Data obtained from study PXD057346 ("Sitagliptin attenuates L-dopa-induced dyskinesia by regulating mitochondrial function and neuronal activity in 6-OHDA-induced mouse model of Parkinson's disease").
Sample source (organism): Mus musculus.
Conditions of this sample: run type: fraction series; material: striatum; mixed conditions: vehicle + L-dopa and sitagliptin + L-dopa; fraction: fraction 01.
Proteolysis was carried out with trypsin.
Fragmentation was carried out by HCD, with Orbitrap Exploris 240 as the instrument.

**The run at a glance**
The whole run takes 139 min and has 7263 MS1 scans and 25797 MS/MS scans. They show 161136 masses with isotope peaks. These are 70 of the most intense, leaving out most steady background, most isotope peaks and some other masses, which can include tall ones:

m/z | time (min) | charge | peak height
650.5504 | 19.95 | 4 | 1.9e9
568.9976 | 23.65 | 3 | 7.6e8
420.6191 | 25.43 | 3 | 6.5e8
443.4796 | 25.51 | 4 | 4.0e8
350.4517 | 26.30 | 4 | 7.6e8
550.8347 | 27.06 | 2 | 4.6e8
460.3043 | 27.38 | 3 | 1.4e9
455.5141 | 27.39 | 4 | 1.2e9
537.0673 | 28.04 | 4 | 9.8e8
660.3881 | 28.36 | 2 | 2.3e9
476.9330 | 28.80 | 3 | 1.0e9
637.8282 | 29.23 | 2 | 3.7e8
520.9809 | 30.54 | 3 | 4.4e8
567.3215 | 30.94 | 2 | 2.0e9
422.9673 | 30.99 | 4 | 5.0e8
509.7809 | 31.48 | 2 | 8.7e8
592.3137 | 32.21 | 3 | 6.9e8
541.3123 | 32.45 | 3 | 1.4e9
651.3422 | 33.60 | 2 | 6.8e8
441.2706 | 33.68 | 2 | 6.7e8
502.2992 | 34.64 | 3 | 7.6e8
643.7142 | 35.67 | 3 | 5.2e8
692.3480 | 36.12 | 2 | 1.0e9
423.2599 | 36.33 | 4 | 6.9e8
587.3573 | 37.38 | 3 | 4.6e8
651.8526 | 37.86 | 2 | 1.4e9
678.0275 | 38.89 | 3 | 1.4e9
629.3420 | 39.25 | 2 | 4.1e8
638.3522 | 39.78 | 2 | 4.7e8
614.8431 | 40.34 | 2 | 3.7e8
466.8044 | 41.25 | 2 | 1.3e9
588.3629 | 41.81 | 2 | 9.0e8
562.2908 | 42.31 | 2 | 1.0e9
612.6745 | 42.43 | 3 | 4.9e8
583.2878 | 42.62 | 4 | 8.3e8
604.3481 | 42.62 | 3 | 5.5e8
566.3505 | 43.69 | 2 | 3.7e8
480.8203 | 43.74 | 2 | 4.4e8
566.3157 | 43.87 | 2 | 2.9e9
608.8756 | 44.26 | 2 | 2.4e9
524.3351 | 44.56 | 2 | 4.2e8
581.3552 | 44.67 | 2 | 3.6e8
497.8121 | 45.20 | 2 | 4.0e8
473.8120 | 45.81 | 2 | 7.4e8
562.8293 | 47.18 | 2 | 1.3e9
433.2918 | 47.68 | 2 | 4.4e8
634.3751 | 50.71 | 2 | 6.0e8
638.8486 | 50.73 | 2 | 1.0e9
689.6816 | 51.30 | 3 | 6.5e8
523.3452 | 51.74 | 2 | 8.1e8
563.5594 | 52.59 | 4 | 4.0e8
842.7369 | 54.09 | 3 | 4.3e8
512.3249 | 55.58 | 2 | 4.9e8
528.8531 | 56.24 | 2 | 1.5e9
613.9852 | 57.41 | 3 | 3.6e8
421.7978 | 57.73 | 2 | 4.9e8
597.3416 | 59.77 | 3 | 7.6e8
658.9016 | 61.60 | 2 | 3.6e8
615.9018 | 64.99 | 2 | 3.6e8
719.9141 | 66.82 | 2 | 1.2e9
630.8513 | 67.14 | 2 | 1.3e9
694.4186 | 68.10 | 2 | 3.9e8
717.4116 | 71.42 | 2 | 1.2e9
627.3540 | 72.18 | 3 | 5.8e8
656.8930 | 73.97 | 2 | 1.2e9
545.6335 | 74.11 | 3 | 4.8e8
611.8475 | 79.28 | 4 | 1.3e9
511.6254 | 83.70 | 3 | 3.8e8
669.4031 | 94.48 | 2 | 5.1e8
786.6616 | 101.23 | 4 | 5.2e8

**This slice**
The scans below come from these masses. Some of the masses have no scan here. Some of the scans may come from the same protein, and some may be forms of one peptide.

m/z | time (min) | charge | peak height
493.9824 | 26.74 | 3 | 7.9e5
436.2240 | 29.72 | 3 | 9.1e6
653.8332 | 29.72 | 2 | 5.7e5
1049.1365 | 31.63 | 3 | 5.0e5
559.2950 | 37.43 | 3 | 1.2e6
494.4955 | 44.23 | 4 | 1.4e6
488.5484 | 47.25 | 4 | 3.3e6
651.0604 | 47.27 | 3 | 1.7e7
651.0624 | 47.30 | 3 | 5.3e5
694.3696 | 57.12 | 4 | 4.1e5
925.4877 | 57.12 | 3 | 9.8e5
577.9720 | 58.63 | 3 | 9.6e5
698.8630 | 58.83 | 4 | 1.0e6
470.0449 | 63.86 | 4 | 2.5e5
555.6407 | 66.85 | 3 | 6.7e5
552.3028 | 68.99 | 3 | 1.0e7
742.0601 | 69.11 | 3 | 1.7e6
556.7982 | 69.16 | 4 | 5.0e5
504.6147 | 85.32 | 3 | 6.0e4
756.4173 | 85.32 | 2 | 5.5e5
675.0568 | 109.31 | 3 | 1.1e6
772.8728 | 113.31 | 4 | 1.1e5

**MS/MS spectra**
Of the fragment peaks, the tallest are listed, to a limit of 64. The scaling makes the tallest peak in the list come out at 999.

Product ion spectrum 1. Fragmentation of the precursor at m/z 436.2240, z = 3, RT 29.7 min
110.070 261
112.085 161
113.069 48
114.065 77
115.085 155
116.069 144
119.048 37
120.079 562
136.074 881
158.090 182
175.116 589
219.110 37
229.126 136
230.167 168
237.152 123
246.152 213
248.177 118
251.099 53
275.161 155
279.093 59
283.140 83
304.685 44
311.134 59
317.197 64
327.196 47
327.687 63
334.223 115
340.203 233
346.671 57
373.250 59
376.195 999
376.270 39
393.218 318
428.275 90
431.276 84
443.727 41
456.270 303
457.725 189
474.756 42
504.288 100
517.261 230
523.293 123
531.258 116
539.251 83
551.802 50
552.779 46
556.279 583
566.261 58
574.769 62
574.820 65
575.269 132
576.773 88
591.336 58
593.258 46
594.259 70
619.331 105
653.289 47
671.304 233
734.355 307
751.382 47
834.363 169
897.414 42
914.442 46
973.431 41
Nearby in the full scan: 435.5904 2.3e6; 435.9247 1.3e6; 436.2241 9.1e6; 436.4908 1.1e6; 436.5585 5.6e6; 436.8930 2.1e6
Fragment matches:
y1 +R	175.12
y2 +A	246.15
y3 +F	393.22
y4 +Y	556.28
y5 +D	671.30
y6 +Y	834.36
b1 +[TMT6plex]-S	317.20
b2(2+) +R	237.15
b4 +YD	751.38
b4(2+)	376.20
b5 +Y	914.44
b5(2+)	457.73
b6(2+) +F	531.26
y1-NH3	158.09
y2-NH3	229.13
y4-NH3	539.25
y5-H2O	653.29
y7-NH3	973.43
b2-NH3	456.27
b3-NH3	619.33
b4-NH3	734.36
b5-NH3	897.41
FA internal	219.11
YD-CO internal	251.10
YD internal	279.09
YF-CO internal	283.14
YF internal	311.13
imm(R-NH3)	112.09
imm(F)	120.08
imm(Y)	136.07
cleaved tag	230.17
Peptide: [TMT6plex]-SRYDYFAR
Assignment confidence: 0.99
Source protein: Metabotropic glutamate receptor 3 (Grm3, Q9QYS2) (or a close relative)

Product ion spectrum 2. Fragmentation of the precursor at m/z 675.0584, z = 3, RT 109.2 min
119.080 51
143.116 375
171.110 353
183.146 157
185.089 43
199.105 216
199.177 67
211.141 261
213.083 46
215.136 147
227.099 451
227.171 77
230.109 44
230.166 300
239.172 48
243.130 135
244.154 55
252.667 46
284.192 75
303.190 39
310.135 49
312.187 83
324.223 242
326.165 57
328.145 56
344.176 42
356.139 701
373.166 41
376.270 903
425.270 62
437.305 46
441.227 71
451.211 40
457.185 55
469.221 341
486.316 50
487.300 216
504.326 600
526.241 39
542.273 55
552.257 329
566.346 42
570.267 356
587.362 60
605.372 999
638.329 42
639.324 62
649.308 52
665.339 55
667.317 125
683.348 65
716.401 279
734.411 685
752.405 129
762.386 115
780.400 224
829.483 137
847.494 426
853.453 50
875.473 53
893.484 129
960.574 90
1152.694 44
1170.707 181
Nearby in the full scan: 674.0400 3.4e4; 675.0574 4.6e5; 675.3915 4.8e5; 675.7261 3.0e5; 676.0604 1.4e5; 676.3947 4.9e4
Fragment matches:
y1 +K[TMT6plex]	376.27
y2 +Q	504.33
y2(2+)	252.67
y3 +T	605.37
y3(2+)	303.19
y4 +E	734.41
y5 +L	847.49
y6 +I	960.57
y8 +PL	1170.71
b2 +GL	171.11
b3 +L	284.19
b6 +PEE	639.32
b7 +L	752.41
b8 +T	853.45
y2-H2O	486.32
y2-NH3	487.30
y2-NH3(2+)	244.15
y3-H2O	587.36
y4-H2O	716.40
y5-H2O	829.48
y8-H2O	1152.69
a2	143.12
LP-CO internal	183.15
TP internal	199.11
LL-CO internal	199.18
LP internal	211.14
LT internal	215.14
PE internal	227.10
LL internal	227.17
TQ internal	230.11
EL internal	243.13
LTP internal	312.19
LLP internal	324.22
ELT-H2O internal	326.17
ELT internal	344.18
PEE internal	356.14
LTPL internal	425.27
PLIL internal	437.31
ELTP internal	441.23
LPEE internal	469.22
PLILE internal	566.35
PEELT internal	570.27
PEELTP internal	667.32
cleaved tag	230.17
Peptide: GLLPEELTPLILETQK[TMT6plex]
Assignment confidence: 0.99
Source protein: Electron transfer flavoprotein subunit alpha, mitochondrial (Etfa, Q99LC5)

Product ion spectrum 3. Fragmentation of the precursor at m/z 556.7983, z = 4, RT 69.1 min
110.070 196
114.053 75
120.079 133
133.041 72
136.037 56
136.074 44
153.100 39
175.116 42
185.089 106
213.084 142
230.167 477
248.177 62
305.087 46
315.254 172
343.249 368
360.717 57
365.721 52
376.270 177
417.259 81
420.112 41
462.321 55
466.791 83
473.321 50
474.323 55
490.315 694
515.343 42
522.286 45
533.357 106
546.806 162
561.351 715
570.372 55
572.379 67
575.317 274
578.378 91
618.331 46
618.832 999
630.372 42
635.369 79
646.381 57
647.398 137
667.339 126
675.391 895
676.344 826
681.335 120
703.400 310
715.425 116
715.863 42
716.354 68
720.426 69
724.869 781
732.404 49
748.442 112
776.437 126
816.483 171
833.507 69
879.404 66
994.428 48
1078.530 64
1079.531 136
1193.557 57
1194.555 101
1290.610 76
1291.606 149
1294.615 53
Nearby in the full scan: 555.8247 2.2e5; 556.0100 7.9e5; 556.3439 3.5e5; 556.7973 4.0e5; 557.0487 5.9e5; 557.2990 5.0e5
Fragment matches:
y1 +K[TMT6plex]	376.27
y4 +GMR	720.43
y4(2+)	360.72
y5 +L	833.51
y5(2+)	417.26
y6(2+) +V	466.79
y7(2+) +C[Carbamidomethyl]	546.81
y8(2+) +G	575.32
y9(2+) +S	618.83
y10(2+) +D	676.34
y11(2+) +P	724.87
b1 +[TMT6plex]-I	343.25
b2 +F	490.32
b3 +A	561.35
b4 +N	675.39
b5 +T	776.44
y2-NH3	515.34
y3-NH3	646.38
y4-NH3	703.40
y5-NH3	816.48
y10-H2O(2+)	667.34
y11-H2O(2+)	715.86
y11-NH3(2+)	716.35
a1	315.25
a2	462.32
a3	533.36
a4	647.40
a5	748.44
PD-CO internal	185.09
PD internal	213.08
SGC[Carbamidomethyl] internal	305.09
DSGC[Carbamidomethyl] internal	420.11
imm(F)	120.08
imm(C(cam))	133.04
cleaved tag	230.17
Peptide: [TMT6plex]-IFANTPDSGC[Carbamidomethyl]VLGMRK[TMT6plex]
Assignment confidence: 0.99
Source protein: ATP-dependent 6-phosphofructokinase, muscle type (Pfkm, P47857)

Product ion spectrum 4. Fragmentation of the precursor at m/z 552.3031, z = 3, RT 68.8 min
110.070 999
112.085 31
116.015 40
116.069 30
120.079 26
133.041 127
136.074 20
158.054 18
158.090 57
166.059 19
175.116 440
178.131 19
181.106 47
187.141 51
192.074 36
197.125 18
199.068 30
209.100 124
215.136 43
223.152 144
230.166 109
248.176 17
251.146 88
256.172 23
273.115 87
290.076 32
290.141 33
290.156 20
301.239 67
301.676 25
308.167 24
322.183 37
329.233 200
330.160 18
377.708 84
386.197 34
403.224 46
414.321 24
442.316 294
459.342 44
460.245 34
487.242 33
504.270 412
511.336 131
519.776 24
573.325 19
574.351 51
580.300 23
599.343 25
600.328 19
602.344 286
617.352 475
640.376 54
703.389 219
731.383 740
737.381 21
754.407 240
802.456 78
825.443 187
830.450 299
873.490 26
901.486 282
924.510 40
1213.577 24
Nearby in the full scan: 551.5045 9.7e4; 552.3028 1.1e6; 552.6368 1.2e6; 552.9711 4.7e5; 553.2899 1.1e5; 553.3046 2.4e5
Fragment matches:
y1 +R	175.12
y2 +D	290.14
y3 +L	403.22
y4 +T	504.27
y5 +I	617.35
y6 +H	754.41
y6(2+)	377.71
y7 +A	825.44
y8 +V	924.51
y10 +C[Carbamidomethyl]E	1213.58
b1 +[TMT6plex]-V	329.23
b2 +I	442.32
b3 +C[Carbamidomethyl]	602.34
b4 +E	731.38
b5 +V	830.45
b6 +A	901.49
b7(2+) +H	519.78
y1-NH3	158.09
y2-NH3	273.12
y3-NH3	386.20
y4-NH3	487.24
y5-H2O	599.34
y5-NH3	600.33
y6-NH3	737.38
a1	301.24
a2	414.32
a3	574.35
a4	703.39
a5	802.46
a6	873.49
AH-CO internal	181.11
IT-CO internal	187.14
IT-H2O internal	197.13
AH internal	209.10
IT internal	215.14
HI-CO internal	223.15
HI internal	251.15
C[Carbamidomethyl]E internal	290.08
VAH internal	308.17
AHI internal	322.18
TLD internal	330.16
imm(H)	110.07
imm(R-NH3)	112.09
imm(C(cam))	133.04
cleaved tag	230.17
Peptide: [TMT6plex]-VIC[Carbamidomethyl]EVAHITLDR
Assignment confidence: 0.99
Source protein: Tyrosine-protein phosphatase non-receptor type substrate 1 (Sirpa, P97797)

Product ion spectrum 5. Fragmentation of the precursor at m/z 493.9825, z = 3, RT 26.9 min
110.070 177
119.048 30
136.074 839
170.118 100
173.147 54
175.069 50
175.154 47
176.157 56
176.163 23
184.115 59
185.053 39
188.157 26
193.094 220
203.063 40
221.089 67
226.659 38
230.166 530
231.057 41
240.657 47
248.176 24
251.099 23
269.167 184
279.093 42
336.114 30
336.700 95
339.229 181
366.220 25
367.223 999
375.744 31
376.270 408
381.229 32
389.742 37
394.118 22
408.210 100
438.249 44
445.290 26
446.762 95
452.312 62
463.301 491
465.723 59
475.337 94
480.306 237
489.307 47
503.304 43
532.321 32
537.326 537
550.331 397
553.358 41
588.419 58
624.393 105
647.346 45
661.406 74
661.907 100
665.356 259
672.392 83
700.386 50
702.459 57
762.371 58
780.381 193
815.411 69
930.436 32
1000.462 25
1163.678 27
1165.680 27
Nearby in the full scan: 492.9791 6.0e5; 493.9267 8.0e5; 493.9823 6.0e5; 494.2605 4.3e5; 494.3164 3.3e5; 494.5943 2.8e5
Fragment matches:
y1 +K[TMT6plex]	376.27
y2 +V	475.34
y3 +L	588.42
y4 +N	702.46
b5(2+)	389.74
b6(2+) +N	446.76
b7(2+) +L	503.30
b3-NH3	553.36
b4-NH3	624.39
b5-NH3(2+)	381.23
b6-NH3(2+)	438.25
imm(H)	110.07
cleaved tag	230.17
Peptide: [TMT6plex]-LRAAHNLVK[TMT6plex]
Assignment confidence: 0.90
Source protein: ATP-dependent 6-phosphofructokinase, muscle type (Pfkm, P47857)
Likely interfering peptide: [TMT6plex]-HIGYDDSSK[TMT6plex] [z=3] - y2 463.30, b2 480.31, b3 537.33, y3 550.33, y4 665.36, b4 700.39, y5 780.38, b5 815.41, b6 930.44, y7 1000.46

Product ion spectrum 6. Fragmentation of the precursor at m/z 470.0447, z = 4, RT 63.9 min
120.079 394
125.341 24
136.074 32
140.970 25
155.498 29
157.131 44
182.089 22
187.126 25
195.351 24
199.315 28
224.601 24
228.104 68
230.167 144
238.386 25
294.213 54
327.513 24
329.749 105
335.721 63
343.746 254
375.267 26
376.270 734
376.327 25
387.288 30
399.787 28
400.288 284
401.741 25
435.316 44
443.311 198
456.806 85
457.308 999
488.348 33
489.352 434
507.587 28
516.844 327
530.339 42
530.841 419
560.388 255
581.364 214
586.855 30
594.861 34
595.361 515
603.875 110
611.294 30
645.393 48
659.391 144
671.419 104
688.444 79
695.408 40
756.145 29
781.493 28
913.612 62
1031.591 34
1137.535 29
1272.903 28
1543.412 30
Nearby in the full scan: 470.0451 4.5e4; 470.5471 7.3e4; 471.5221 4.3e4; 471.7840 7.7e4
Fragment matches:
y1 +K[TMT6plex]	376.27
y2 +I	489.35
y3 +A	560.39
y4 +Q	688.44
b1(2+) +[TMT6plex]-K[TMT6plex]	294.21
b2(2+) +V	343.75
b3(2+) +L	400.29
b4 +N	913.61
b4(2+)	457.31
b5(2+) +F	530.84
b6(2+) +E	595.36
b7(2+) +Q	659.39
y4-NH3	671.42
imm(F)	120.08
cleaved tag	230.17
Peptide: [TMT6plex]-K[TMT6plex]VLNFEQAIK[TMT6plex]
Assignment confidence: 0.99
Source protein: N-alpha-acetyltransferase 35, NatC auxiliary subunit (Naa35, Q6PHQ8)

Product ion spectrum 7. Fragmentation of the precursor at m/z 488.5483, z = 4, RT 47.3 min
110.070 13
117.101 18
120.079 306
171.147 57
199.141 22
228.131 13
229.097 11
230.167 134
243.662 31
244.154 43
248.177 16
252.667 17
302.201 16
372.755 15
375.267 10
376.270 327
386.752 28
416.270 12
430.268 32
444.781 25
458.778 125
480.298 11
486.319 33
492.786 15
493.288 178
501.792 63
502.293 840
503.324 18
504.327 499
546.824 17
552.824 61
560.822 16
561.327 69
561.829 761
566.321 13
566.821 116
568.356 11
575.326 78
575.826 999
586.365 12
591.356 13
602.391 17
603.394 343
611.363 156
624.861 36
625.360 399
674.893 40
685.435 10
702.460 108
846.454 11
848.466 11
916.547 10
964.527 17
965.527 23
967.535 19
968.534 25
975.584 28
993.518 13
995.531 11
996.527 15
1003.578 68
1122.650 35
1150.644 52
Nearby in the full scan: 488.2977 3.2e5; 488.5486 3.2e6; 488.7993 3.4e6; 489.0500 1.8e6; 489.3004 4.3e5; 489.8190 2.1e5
Fragment matches:
y1 +K[TMT6plex]	376.27
y2 +Q	504.33
y2(2+)	252.67
y3 +V	603.39
y3(2+)	302.20
y4 +V	702.46
y8(2+)	546.82
b4(2+)	386.75
b5(2+) +S	430.27
b6 +G	916.55
b6(2+)	458.78
b7 +S	1003.58
b7(2+)	502.29
b8 +F	1150.64
b8(2+)	575.83
b9(2+) +V	625.36
b10(2+) +V	674.89
y2-H2O	486.32
y2-NH3(2+)	244.15
y3-NH3	586.37
y4-NH3	685.44
b7-H2O(2+)	493.29
b8-H2O(2+)	566.82
a7	975.58
a8	1122.65
VV-CO internal	171.15
VV internal	199.14
VQ internal	228.13
imm(F)	120.08
cleaved tag	230.17
Peptide: [TMT6plex]-GK[TMT6plex]GASGSFVVVQK[TMT6plex]
Assignment confidence: 0.99
Source protein: Heterochromatin protein 1-binding protein 3 (Hp1bp3, Q3TEA8)

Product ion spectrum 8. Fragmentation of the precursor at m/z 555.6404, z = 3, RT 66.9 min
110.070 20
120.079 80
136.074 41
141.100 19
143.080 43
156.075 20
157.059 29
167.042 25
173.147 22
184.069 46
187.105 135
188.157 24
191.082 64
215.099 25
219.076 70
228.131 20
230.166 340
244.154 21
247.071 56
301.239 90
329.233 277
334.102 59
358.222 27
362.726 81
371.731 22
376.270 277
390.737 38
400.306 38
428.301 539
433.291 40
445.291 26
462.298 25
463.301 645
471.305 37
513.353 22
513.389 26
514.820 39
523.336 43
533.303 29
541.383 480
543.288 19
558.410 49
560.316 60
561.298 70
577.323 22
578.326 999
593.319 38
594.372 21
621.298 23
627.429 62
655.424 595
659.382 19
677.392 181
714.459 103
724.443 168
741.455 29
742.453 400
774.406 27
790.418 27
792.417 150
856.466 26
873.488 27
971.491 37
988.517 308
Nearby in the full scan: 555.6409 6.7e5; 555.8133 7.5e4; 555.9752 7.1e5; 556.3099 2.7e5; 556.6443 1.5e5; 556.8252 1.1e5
Fragment matches:
y1 +K[TMT6plex]	376.27
y2 +S	463.30
y3 +N[Deamidated]	578.33
y4 +V	677.39
y5 +D	792.42
b1 +[TMT6plex]-V	329.23
b2 +V	428.30
b3 +L	541.38
b4 +N	655.42
b5 +S	742.45
b6 +M	873.49
b7 +D	988.52
y2-H2O	445.29
y3-H2O	560.32
y3-NH3	561.30
y4-H2O	659.38
y5-H2O	774.41
b5-H2O	724.44
b6-NH3	856.47
b7-NH3	971.49
a1	301.24
a2	400.31
a3	513.39
a4	627.43
a5	714.46
DV-CO internal	187.11
SM-CO internal	191.08
DV internal	215.10
SM internal	219.08
LN internal	228.13
MD internal	247.07
SMD internal	334.10
cleaved tag	230.17
Peptide: [TMT6plex]-VVLNSMDVN[Deamidated]SK[TMT6plex]
Assignment confidence: 0.99
Source protein: Tyrosine-protein phosphatase non-receptor type substrate 1 (Sirpa, P97797)

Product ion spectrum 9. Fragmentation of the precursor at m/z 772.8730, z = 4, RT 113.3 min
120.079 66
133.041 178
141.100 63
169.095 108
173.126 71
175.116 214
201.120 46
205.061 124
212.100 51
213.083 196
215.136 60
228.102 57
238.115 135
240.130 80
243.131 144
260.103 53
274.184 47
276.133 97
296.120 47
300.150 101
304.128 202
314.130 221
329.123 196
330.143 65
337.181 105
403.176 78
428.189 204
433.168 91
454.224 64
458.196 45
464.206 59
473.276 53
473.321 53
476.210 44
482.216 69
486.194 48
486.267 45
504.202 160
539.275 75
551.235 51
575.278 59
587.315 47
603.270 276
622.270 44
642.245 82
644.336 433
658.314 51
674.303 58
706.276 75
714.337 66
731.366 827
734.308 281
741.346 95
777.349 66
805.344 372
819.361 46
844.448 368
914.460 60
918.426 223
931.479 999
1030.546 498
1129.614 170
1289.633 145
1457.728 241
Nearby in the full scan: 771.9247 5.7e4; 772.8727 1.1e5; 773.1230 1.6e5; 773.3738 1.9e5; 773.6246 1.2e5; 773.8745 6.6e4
Fragment matches:
y1 +R	175.12
y2 +V	274.18
y4 +QA	473.28
y5 +N	587.32
y6 +G	644.34
y7 +S	731.37
y8 +L	844.45
y9 +S	931.48
y10 +V	1030.55
y11 +V	1129.61
y12 +C[Carbamidomethyl]	1289.63
y14 +PA	1457.73
b2 +M[Oxidation]G	205.06
b3 +V	304.13
b4 +E	433.17
b5 +A	504.20
b6 +V	603.27
b7 +M	734.31
b8 +A	805.34
b9 +L	918.43
y7-NH3	714.34
y9-NH3	914.46
b3-CH4SO	240.13
b5-H2O	486.19
b6-CH4SO	539.28
b8-CH4SO	741.35
a3	276.13
a5	476.21
a6	575.28
a8	777.35
PA-CO internal	141.10
PA internal	169.10
SL-CO internal	173.13
SL internal	201.12
PD internal	213.08
LE-CO internal	215.14
LE internal	243.13
C[Carbamidomethyl]V internal	260.10
TPD-H2O internal	296.12
VEA internal	300.15
TPD internal	314.13
PAC[Carbamidomethyl] internal	329.12
PAC[Carbamidomethyl]V internal	428.19
PDTPA internal	482.22
PDTPAC[Carbamidomethyl] internal	642.25
imm(C(cam))	133.04
Peptide: M[Oxidation]GVEAVMALLEGTPDTPAC[Carbamidomethyl]VVSLSGNQAVR
Assignment confidence: 0.99
Source protein: ATP-dependent 6-phosphofructokinase, muscle type (Pfkm, P47857)

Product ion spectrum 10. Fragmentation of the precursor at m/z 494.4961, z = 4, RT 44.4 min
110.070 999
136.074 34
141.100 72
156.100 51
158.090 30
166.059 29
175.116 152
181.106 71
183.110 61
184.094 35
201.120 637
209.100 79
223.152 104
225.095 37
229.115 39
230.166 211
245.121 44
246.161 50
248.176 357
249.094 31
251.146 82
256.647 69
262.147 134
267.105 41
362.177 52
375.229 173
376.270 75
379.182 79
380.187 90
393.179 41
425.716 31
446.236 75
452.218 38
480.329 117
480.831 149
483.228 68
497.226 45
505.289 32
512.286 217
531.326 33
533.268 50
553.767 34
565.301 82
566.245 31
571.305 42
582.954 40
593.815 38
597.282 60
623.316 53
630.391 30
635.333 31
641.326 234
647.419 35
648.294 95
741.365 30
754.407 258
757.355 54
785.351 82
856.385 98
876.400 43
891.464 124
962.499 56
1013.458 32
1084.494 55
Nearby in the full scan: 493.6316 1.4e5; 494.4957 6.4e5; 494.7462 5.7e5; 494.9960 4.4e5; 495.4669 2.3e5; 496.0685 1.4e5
Fragment matches:
y1 +R	175.12
y2 +S	262.15
y3 +I	375.23
y4 +H	512.29
y4(2+)	256.65
y5 +E	641.33
y6 +L	754.41
y7 +H	891.46
y7(2+)	446.24
y8 +A	962.50
b6	876.40
b7 +H	1013.46
b8 +A	1084.49
y1-NH3	158.09
y2-NH3	245.12
y5-H2O	623.32
HA-CO internal	181.11
IS-H2O internal	183.11
IS internal	201.12
HA internal	209.10
HL-CO internal	223.15
LD internal	229.12
EH-H2O internal	249.09
HL internal	251.15
EH internal	267.11
HLE-H2O internal	362.18
HLE internal	380.19
imm(H)	110.07
cleaved tag	230.17
Peptide: [TMT6plex]-DLDTSDHAHLEHISR
Assignment confidence: 0.99
Source protein: ATP-dependent 6-phosphofructokinase, muscle type (Pfkm, P47857)

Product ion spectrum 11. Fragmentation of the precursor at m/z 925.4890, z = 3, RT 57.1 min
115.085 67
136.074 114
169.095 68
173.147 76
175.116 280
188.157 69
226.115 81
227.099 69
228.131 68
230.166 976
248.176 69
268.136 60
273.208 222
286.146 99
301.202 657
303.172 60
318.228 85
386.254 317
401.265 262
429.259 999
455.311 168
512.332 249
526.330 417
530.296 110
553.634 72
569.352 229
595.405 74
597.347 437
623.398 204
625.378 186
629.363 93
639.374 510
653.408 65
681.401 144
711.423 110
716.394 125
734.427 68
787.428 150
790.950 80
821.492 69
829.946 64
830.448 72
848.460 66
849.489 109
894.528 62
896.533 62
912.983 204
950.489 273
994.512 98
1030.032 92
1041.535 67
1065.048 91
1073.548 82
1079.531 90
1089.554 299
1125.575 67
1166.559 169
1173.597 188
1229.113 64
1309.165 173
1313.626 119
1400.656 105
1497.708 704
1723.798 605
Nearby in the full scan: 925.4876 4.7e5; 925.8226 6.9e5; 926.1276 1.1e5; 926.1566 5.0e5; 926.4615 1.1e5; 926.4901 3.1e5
Fragment matches:
y1 +R	175.12
y2 +Q	303.17
y4 +QV	530.30
y5 +V	629.36
y6 +S	716.39
y7 +A	787.43
y8 +Y	950.49
y9 +E	1079.53
y10 +S	1166.56
y11 +F	1313.63
y12 +S	1400.66
y13 +P	1497.71
y15 +PE	1723.80
y17(2+) +PK[TMT6plex]	1089.55
y19(2+) +PA	1173.60
b1 +[TMT6plex]-A	301.20
b2 +Q	429.26
b4 +PA	597.35
b6(2+) +PK[TMT6plex]	526.33
b8(2+) +PE	639.37
b12(2+)	848.46
b13(2+) +E	912.98
b14(2+) +Y	994.51
b15(2+) +A	1030.03
b16(2+) +S	1073.55
y2-NH3	286.15
y20-NH3(2+)	1229.11
a1	273.21
a2	401.27
a4	569.35
PA internal	169.10
QP internal	226.12
PE internal	227.10
VQ internal	228.13
PK[TMT6plex] internal	455.31
PAPK[TMT6plex] internal	623.40
PK[TMT6plex]PE internal	681.40
PAPK[TMT6plex]PE internal	849.49
imm(Y)	136.07
cleaved tag	230.17
Peptide: [TMT6plex]-AQPAPK[TMT6plex]PEPSFSEYASVQVQR
Assignment confidence: 0.99
Source protein: Tyrosine-protein phosphatase non-receptor type substrate 1 (Sirpa, P97797)

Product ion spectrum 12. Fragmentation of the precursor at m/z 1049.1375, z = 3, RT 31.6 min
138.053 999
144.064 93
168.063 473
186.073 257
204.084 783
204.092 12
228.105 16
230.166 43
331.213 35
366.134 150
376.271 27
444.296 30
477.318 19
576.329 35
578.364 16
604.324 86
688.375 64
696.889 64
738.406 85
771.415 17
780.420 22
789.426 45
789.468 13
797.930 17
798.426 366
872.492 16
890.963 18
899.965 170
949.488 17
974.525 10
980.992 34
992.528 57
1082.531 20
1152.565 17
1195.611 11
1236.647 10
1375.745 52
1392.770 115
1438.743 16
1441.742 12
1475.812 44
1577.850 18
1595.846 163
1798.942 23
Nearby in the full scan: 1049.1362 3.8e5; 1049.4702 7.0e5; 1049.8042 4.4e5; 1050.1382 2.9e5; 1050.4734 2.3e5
Fragment matches:
y1 +K[TMT6plex]	376.27
y2 +T	477.32
y3 +T	578.36
y5 +PN	789.47
y6 +C[Carbamidomethyl]	949.49
b1 +[TMT6plex]-T	331.21
b2 +L	444.30
b3 +C[Carbamidomethyl]	604.32
a3	576.33
HexNAc fragment	138.05
HexNAc fragment	144.06
HexNAc-2H2O	168.06
HexNAc-H2O	186.07
HexNAc	204.08
HexHexNAc	366.13
Y0(2+)	696.89
Y1(2+)	798.43
Y2(2+)	899.97
Y3(2+)	980.99
Y0	1392.77
Y1	1595.85
Y2	1798.94
cleaved tag	230.17
Peptide: [TMT6plex]-TLC[Carbamidomethyl]PNTTK[TMT6plex], glycosylated (about 1753 Da of glycan, composition uncertain)
Assignment confidence: 0.90
Source protein: Metabotropic glutamate receptor 3 (Grm3, Q9QYS2)

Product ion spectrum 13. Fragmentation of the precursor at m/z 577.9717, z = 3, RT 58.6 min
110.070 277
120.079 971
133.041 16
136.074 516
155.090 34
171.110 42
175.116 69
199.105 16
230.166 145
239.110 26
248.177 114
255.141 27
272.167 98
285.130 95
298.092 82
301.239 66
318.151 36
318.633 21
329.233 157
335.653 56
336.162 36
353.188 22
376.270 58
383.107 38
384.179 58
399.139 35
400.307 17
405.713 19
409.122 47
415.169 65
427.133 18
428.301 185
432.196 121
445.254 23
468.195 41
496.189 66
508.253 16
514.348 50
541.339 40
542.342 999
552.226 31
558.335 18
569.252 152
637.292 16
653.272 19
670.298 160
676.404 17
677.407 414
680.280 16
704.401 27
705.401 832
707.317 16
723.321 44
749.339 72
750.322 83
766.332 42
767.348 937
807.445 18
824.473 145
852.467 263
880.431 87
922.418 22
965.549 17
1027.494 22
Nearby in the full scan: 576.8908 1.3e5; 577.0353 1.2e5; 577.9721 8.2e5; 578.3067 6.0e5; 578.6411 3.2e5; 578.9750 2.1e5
Fragment matches:
y1 +R	175.12
y2 +P	272.17
y3 +C[Carbamidomethyl]	432.20
y4 +H	569.25
y4(2+)	285.13
y5 +T	670.30
y5(2+)	335.65
y6 +P	767.35
y6(2+)	384.18
y7 +I	880.43
y8 +F	1027.49
b1 +[TMT6plex]-V	329.23
b2 +V	428.30
b3 +N	542.34
b4 +Y	705.40
b5 +F	852.47
b6 +I	965.55
y2-NH3	255.14
y3-NH3	415.17
y4-NH3	552.23
y5-NH3	653.27
y6-H2O	749.34
y6-NH3	750.32
a1	301.24
a2	400.31
a3	514.35
a4	677.41
a5	824.47
PT-CO internal	171.11
PT internal	199.11
TH internal	239.11
HC[Carbamidomethyl] internal	298.09
PTH-H2O internal	318.15
PTH internal	336.16
THC[Carbamidomethyl] internal	399.14
PTHC[Carbamidomethyl] internal	496.19
imm(H)	110.07
imm(F)	120.08
imm(C(cam))	133.04
imm(Y)	136.07
cleaved tag	230.17
Peptide: [TMT6plex]-VVNYFIPTHC[Carbamidomethyl]PR
Assignment confidence: 0.99
Source protein: E3 ubiquitin-protein ligase SHPRH (Shprh, Q7TPQ3)

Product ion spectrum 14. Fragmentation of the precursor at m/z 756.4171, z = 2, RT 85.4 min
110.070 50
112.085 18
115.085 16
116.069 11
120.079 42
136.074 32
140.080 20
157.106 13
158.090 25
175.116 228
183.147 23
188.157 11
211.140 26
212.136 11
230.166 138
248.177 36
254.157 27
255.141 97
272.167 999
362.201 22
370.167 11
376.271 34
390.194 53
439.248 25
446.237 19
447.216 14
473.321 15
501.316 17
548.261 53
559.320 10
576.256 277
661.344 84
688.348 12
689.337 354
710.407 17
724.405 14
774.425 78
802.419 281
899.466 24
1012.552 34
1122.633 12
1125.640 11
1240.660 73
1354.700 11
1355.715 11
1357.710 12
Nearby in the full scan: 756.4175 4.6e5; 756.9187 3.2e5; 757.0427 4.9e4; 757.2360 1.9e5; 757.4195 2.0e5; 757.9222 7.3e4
Fragment matches:
y1 +R	175.12
y2 +P	272.17
y6	710.41
y10	1122.63
b1 +[TMT6plex]-C[Carbamidomethyl]	390.19
b2 +G	447.22
b3 +E	576.26
b4 +L	689.34
b5 +L	802.42
b6 +P	899.47
b7 +L	1012.55
b8 +I	1125.64
b9 +D	1240.66
y1-H2O	157.11
y1-NH3	158.09
y2-H2O	254.16
y2-NH3	255.14
y3-NH3	370.17
a1	362.20
a3	548.26
a4	661.34
a5	774.43
LP-CO internal	183.15
LP internal	211.14
PLID internal	439.25
imm(R-NH3)	112.09
cleaved tag	230.17
Peptide: [TMT6plex]-C[Carbamidomethyl]GELLPLIDPR
Assignment confidence: 0.99
Source protein: NAD-dependent protein lipoamidase sirtuin-4, mitochondrial (Sirt4, Q8R216)

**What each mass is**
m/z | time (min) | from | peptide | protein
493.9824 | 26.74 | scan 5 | [TMT6plex]-LRAAHNLVK[TMT6plex] | Pfkm
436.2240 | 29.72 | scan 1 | [TMT6plex]-SRYDYFAR | Grm3 (or a close relative)
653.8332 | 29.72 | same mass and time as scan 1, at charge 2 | [TMT6plex]-SRYDYFAR | Grm3 (or a close relative)
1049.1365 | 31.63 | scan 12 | [TMT6plex]-TLC[Carbamidomethyl]PNTTK[TMT6plex] plus an N-glycan near 1753 Da; its composition is open | Grm3
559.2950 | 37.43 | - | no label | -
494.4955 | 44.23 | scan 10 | [TMT6plex]-DLDTSDHAHLEHISR | Pfkm
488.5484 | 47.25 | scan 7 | [TMT6plex]-GK[TMT6plex]GASGSFVVVQK[TMT6plex] | Hp1bp3
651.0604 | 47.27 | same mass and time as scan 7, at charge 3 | [TMT6plex]-GK[TMT6plex]GASGSFVVVQK[TMT6plex] | Hp1bp3
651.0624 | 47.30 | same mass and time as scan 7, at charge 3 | [TMT6plex]-GK[TMT6plex]GASGSFVVVQK[TMT6plex] | Hp1bp3
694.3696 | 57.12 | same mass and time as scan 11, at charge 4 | [TMT6plex]-AQPAPK[TMT6plex]PEPSFSEYASVQVQR | Sirpa
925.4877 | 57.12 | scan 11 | [TMT6plex]-AQPAPK[TMT6plex]PEPSFSEYASVQVQR | Sirpa
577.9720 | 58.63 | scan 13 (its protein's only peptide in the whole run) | [TMT6plex]-VVNYFIPTHC[Carbamidomethyl]PR | Shprh (rests on one peptide)
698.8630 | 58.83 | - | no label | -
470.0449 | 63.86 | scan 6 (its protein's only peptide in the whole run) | [TMT6plex]-K[TMT6plex]VLNFEQAIK[TMT6plex] | Naa35 (rests on one peptide)
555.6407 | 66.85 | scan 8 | [TMT6plex]-VVLNSMDVN[Deamidated]SK[TMT6plex] | Sirpa
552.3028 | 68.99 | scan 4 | [TMT6plex]-VIC[Carbamidomethyl]EVAHITLDR | Sirpa
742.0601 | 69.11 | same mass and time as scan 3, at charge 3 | [TMT6plex]-IFANTPDSGC[Carbamidomethyl]VLGMRK[TMT6plex] | Pfkm
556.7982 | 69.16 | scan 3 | [TMT6plex]-IFANTPDSGC[Carbamidomethyl]VLGMRK[TMT6plex] | Pfkm
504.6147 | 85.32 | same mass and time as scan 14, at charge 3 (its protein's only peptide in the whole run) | [TMT6plex]-C[Carbamidomethyl]GELLPLIDPR | Sirt4 (rests on one peptide)
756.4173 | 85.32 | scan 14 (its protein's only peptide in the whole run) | [TMT6plex]-C[Carbamidomethyl]GELLPLIDPR | Sirt4 (rests on one peptide)
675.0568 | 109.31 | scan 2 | GLLPEELTPLILETQK[TMT6plex] | Etfa
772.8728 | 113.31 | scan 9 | M[Oxidation]GVEAVMALLEGTPDTPAC[Carbamidomethyl]VVSLSGNQAVR | Pfkm

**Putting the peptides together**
- Scans 1 and 12: 2 peptides of Metabotropic glutamate receptor 3 (Grm3, Q9QYS2). These scans cover residues 182-189 and 410-417 of its 879 residues. 1 of the peptides could also come from a close relative.
- Scans 3, 5, 9 and 10: 4 peptides of ATP-dependent 6-phosphofructokinase, muscle type (Pfkm, P47857). These scans cover residues 99-107, 316-345, 700-715 and 758-772 of its 780 residues.
- Scans 4, 8 and 11: 3 peptides of Tyrosine-protein phosphatase non-receptor type substrate 1 (Sirpa, P97797). These scans cover residues 216-238 and 492-512 of its 513 residues.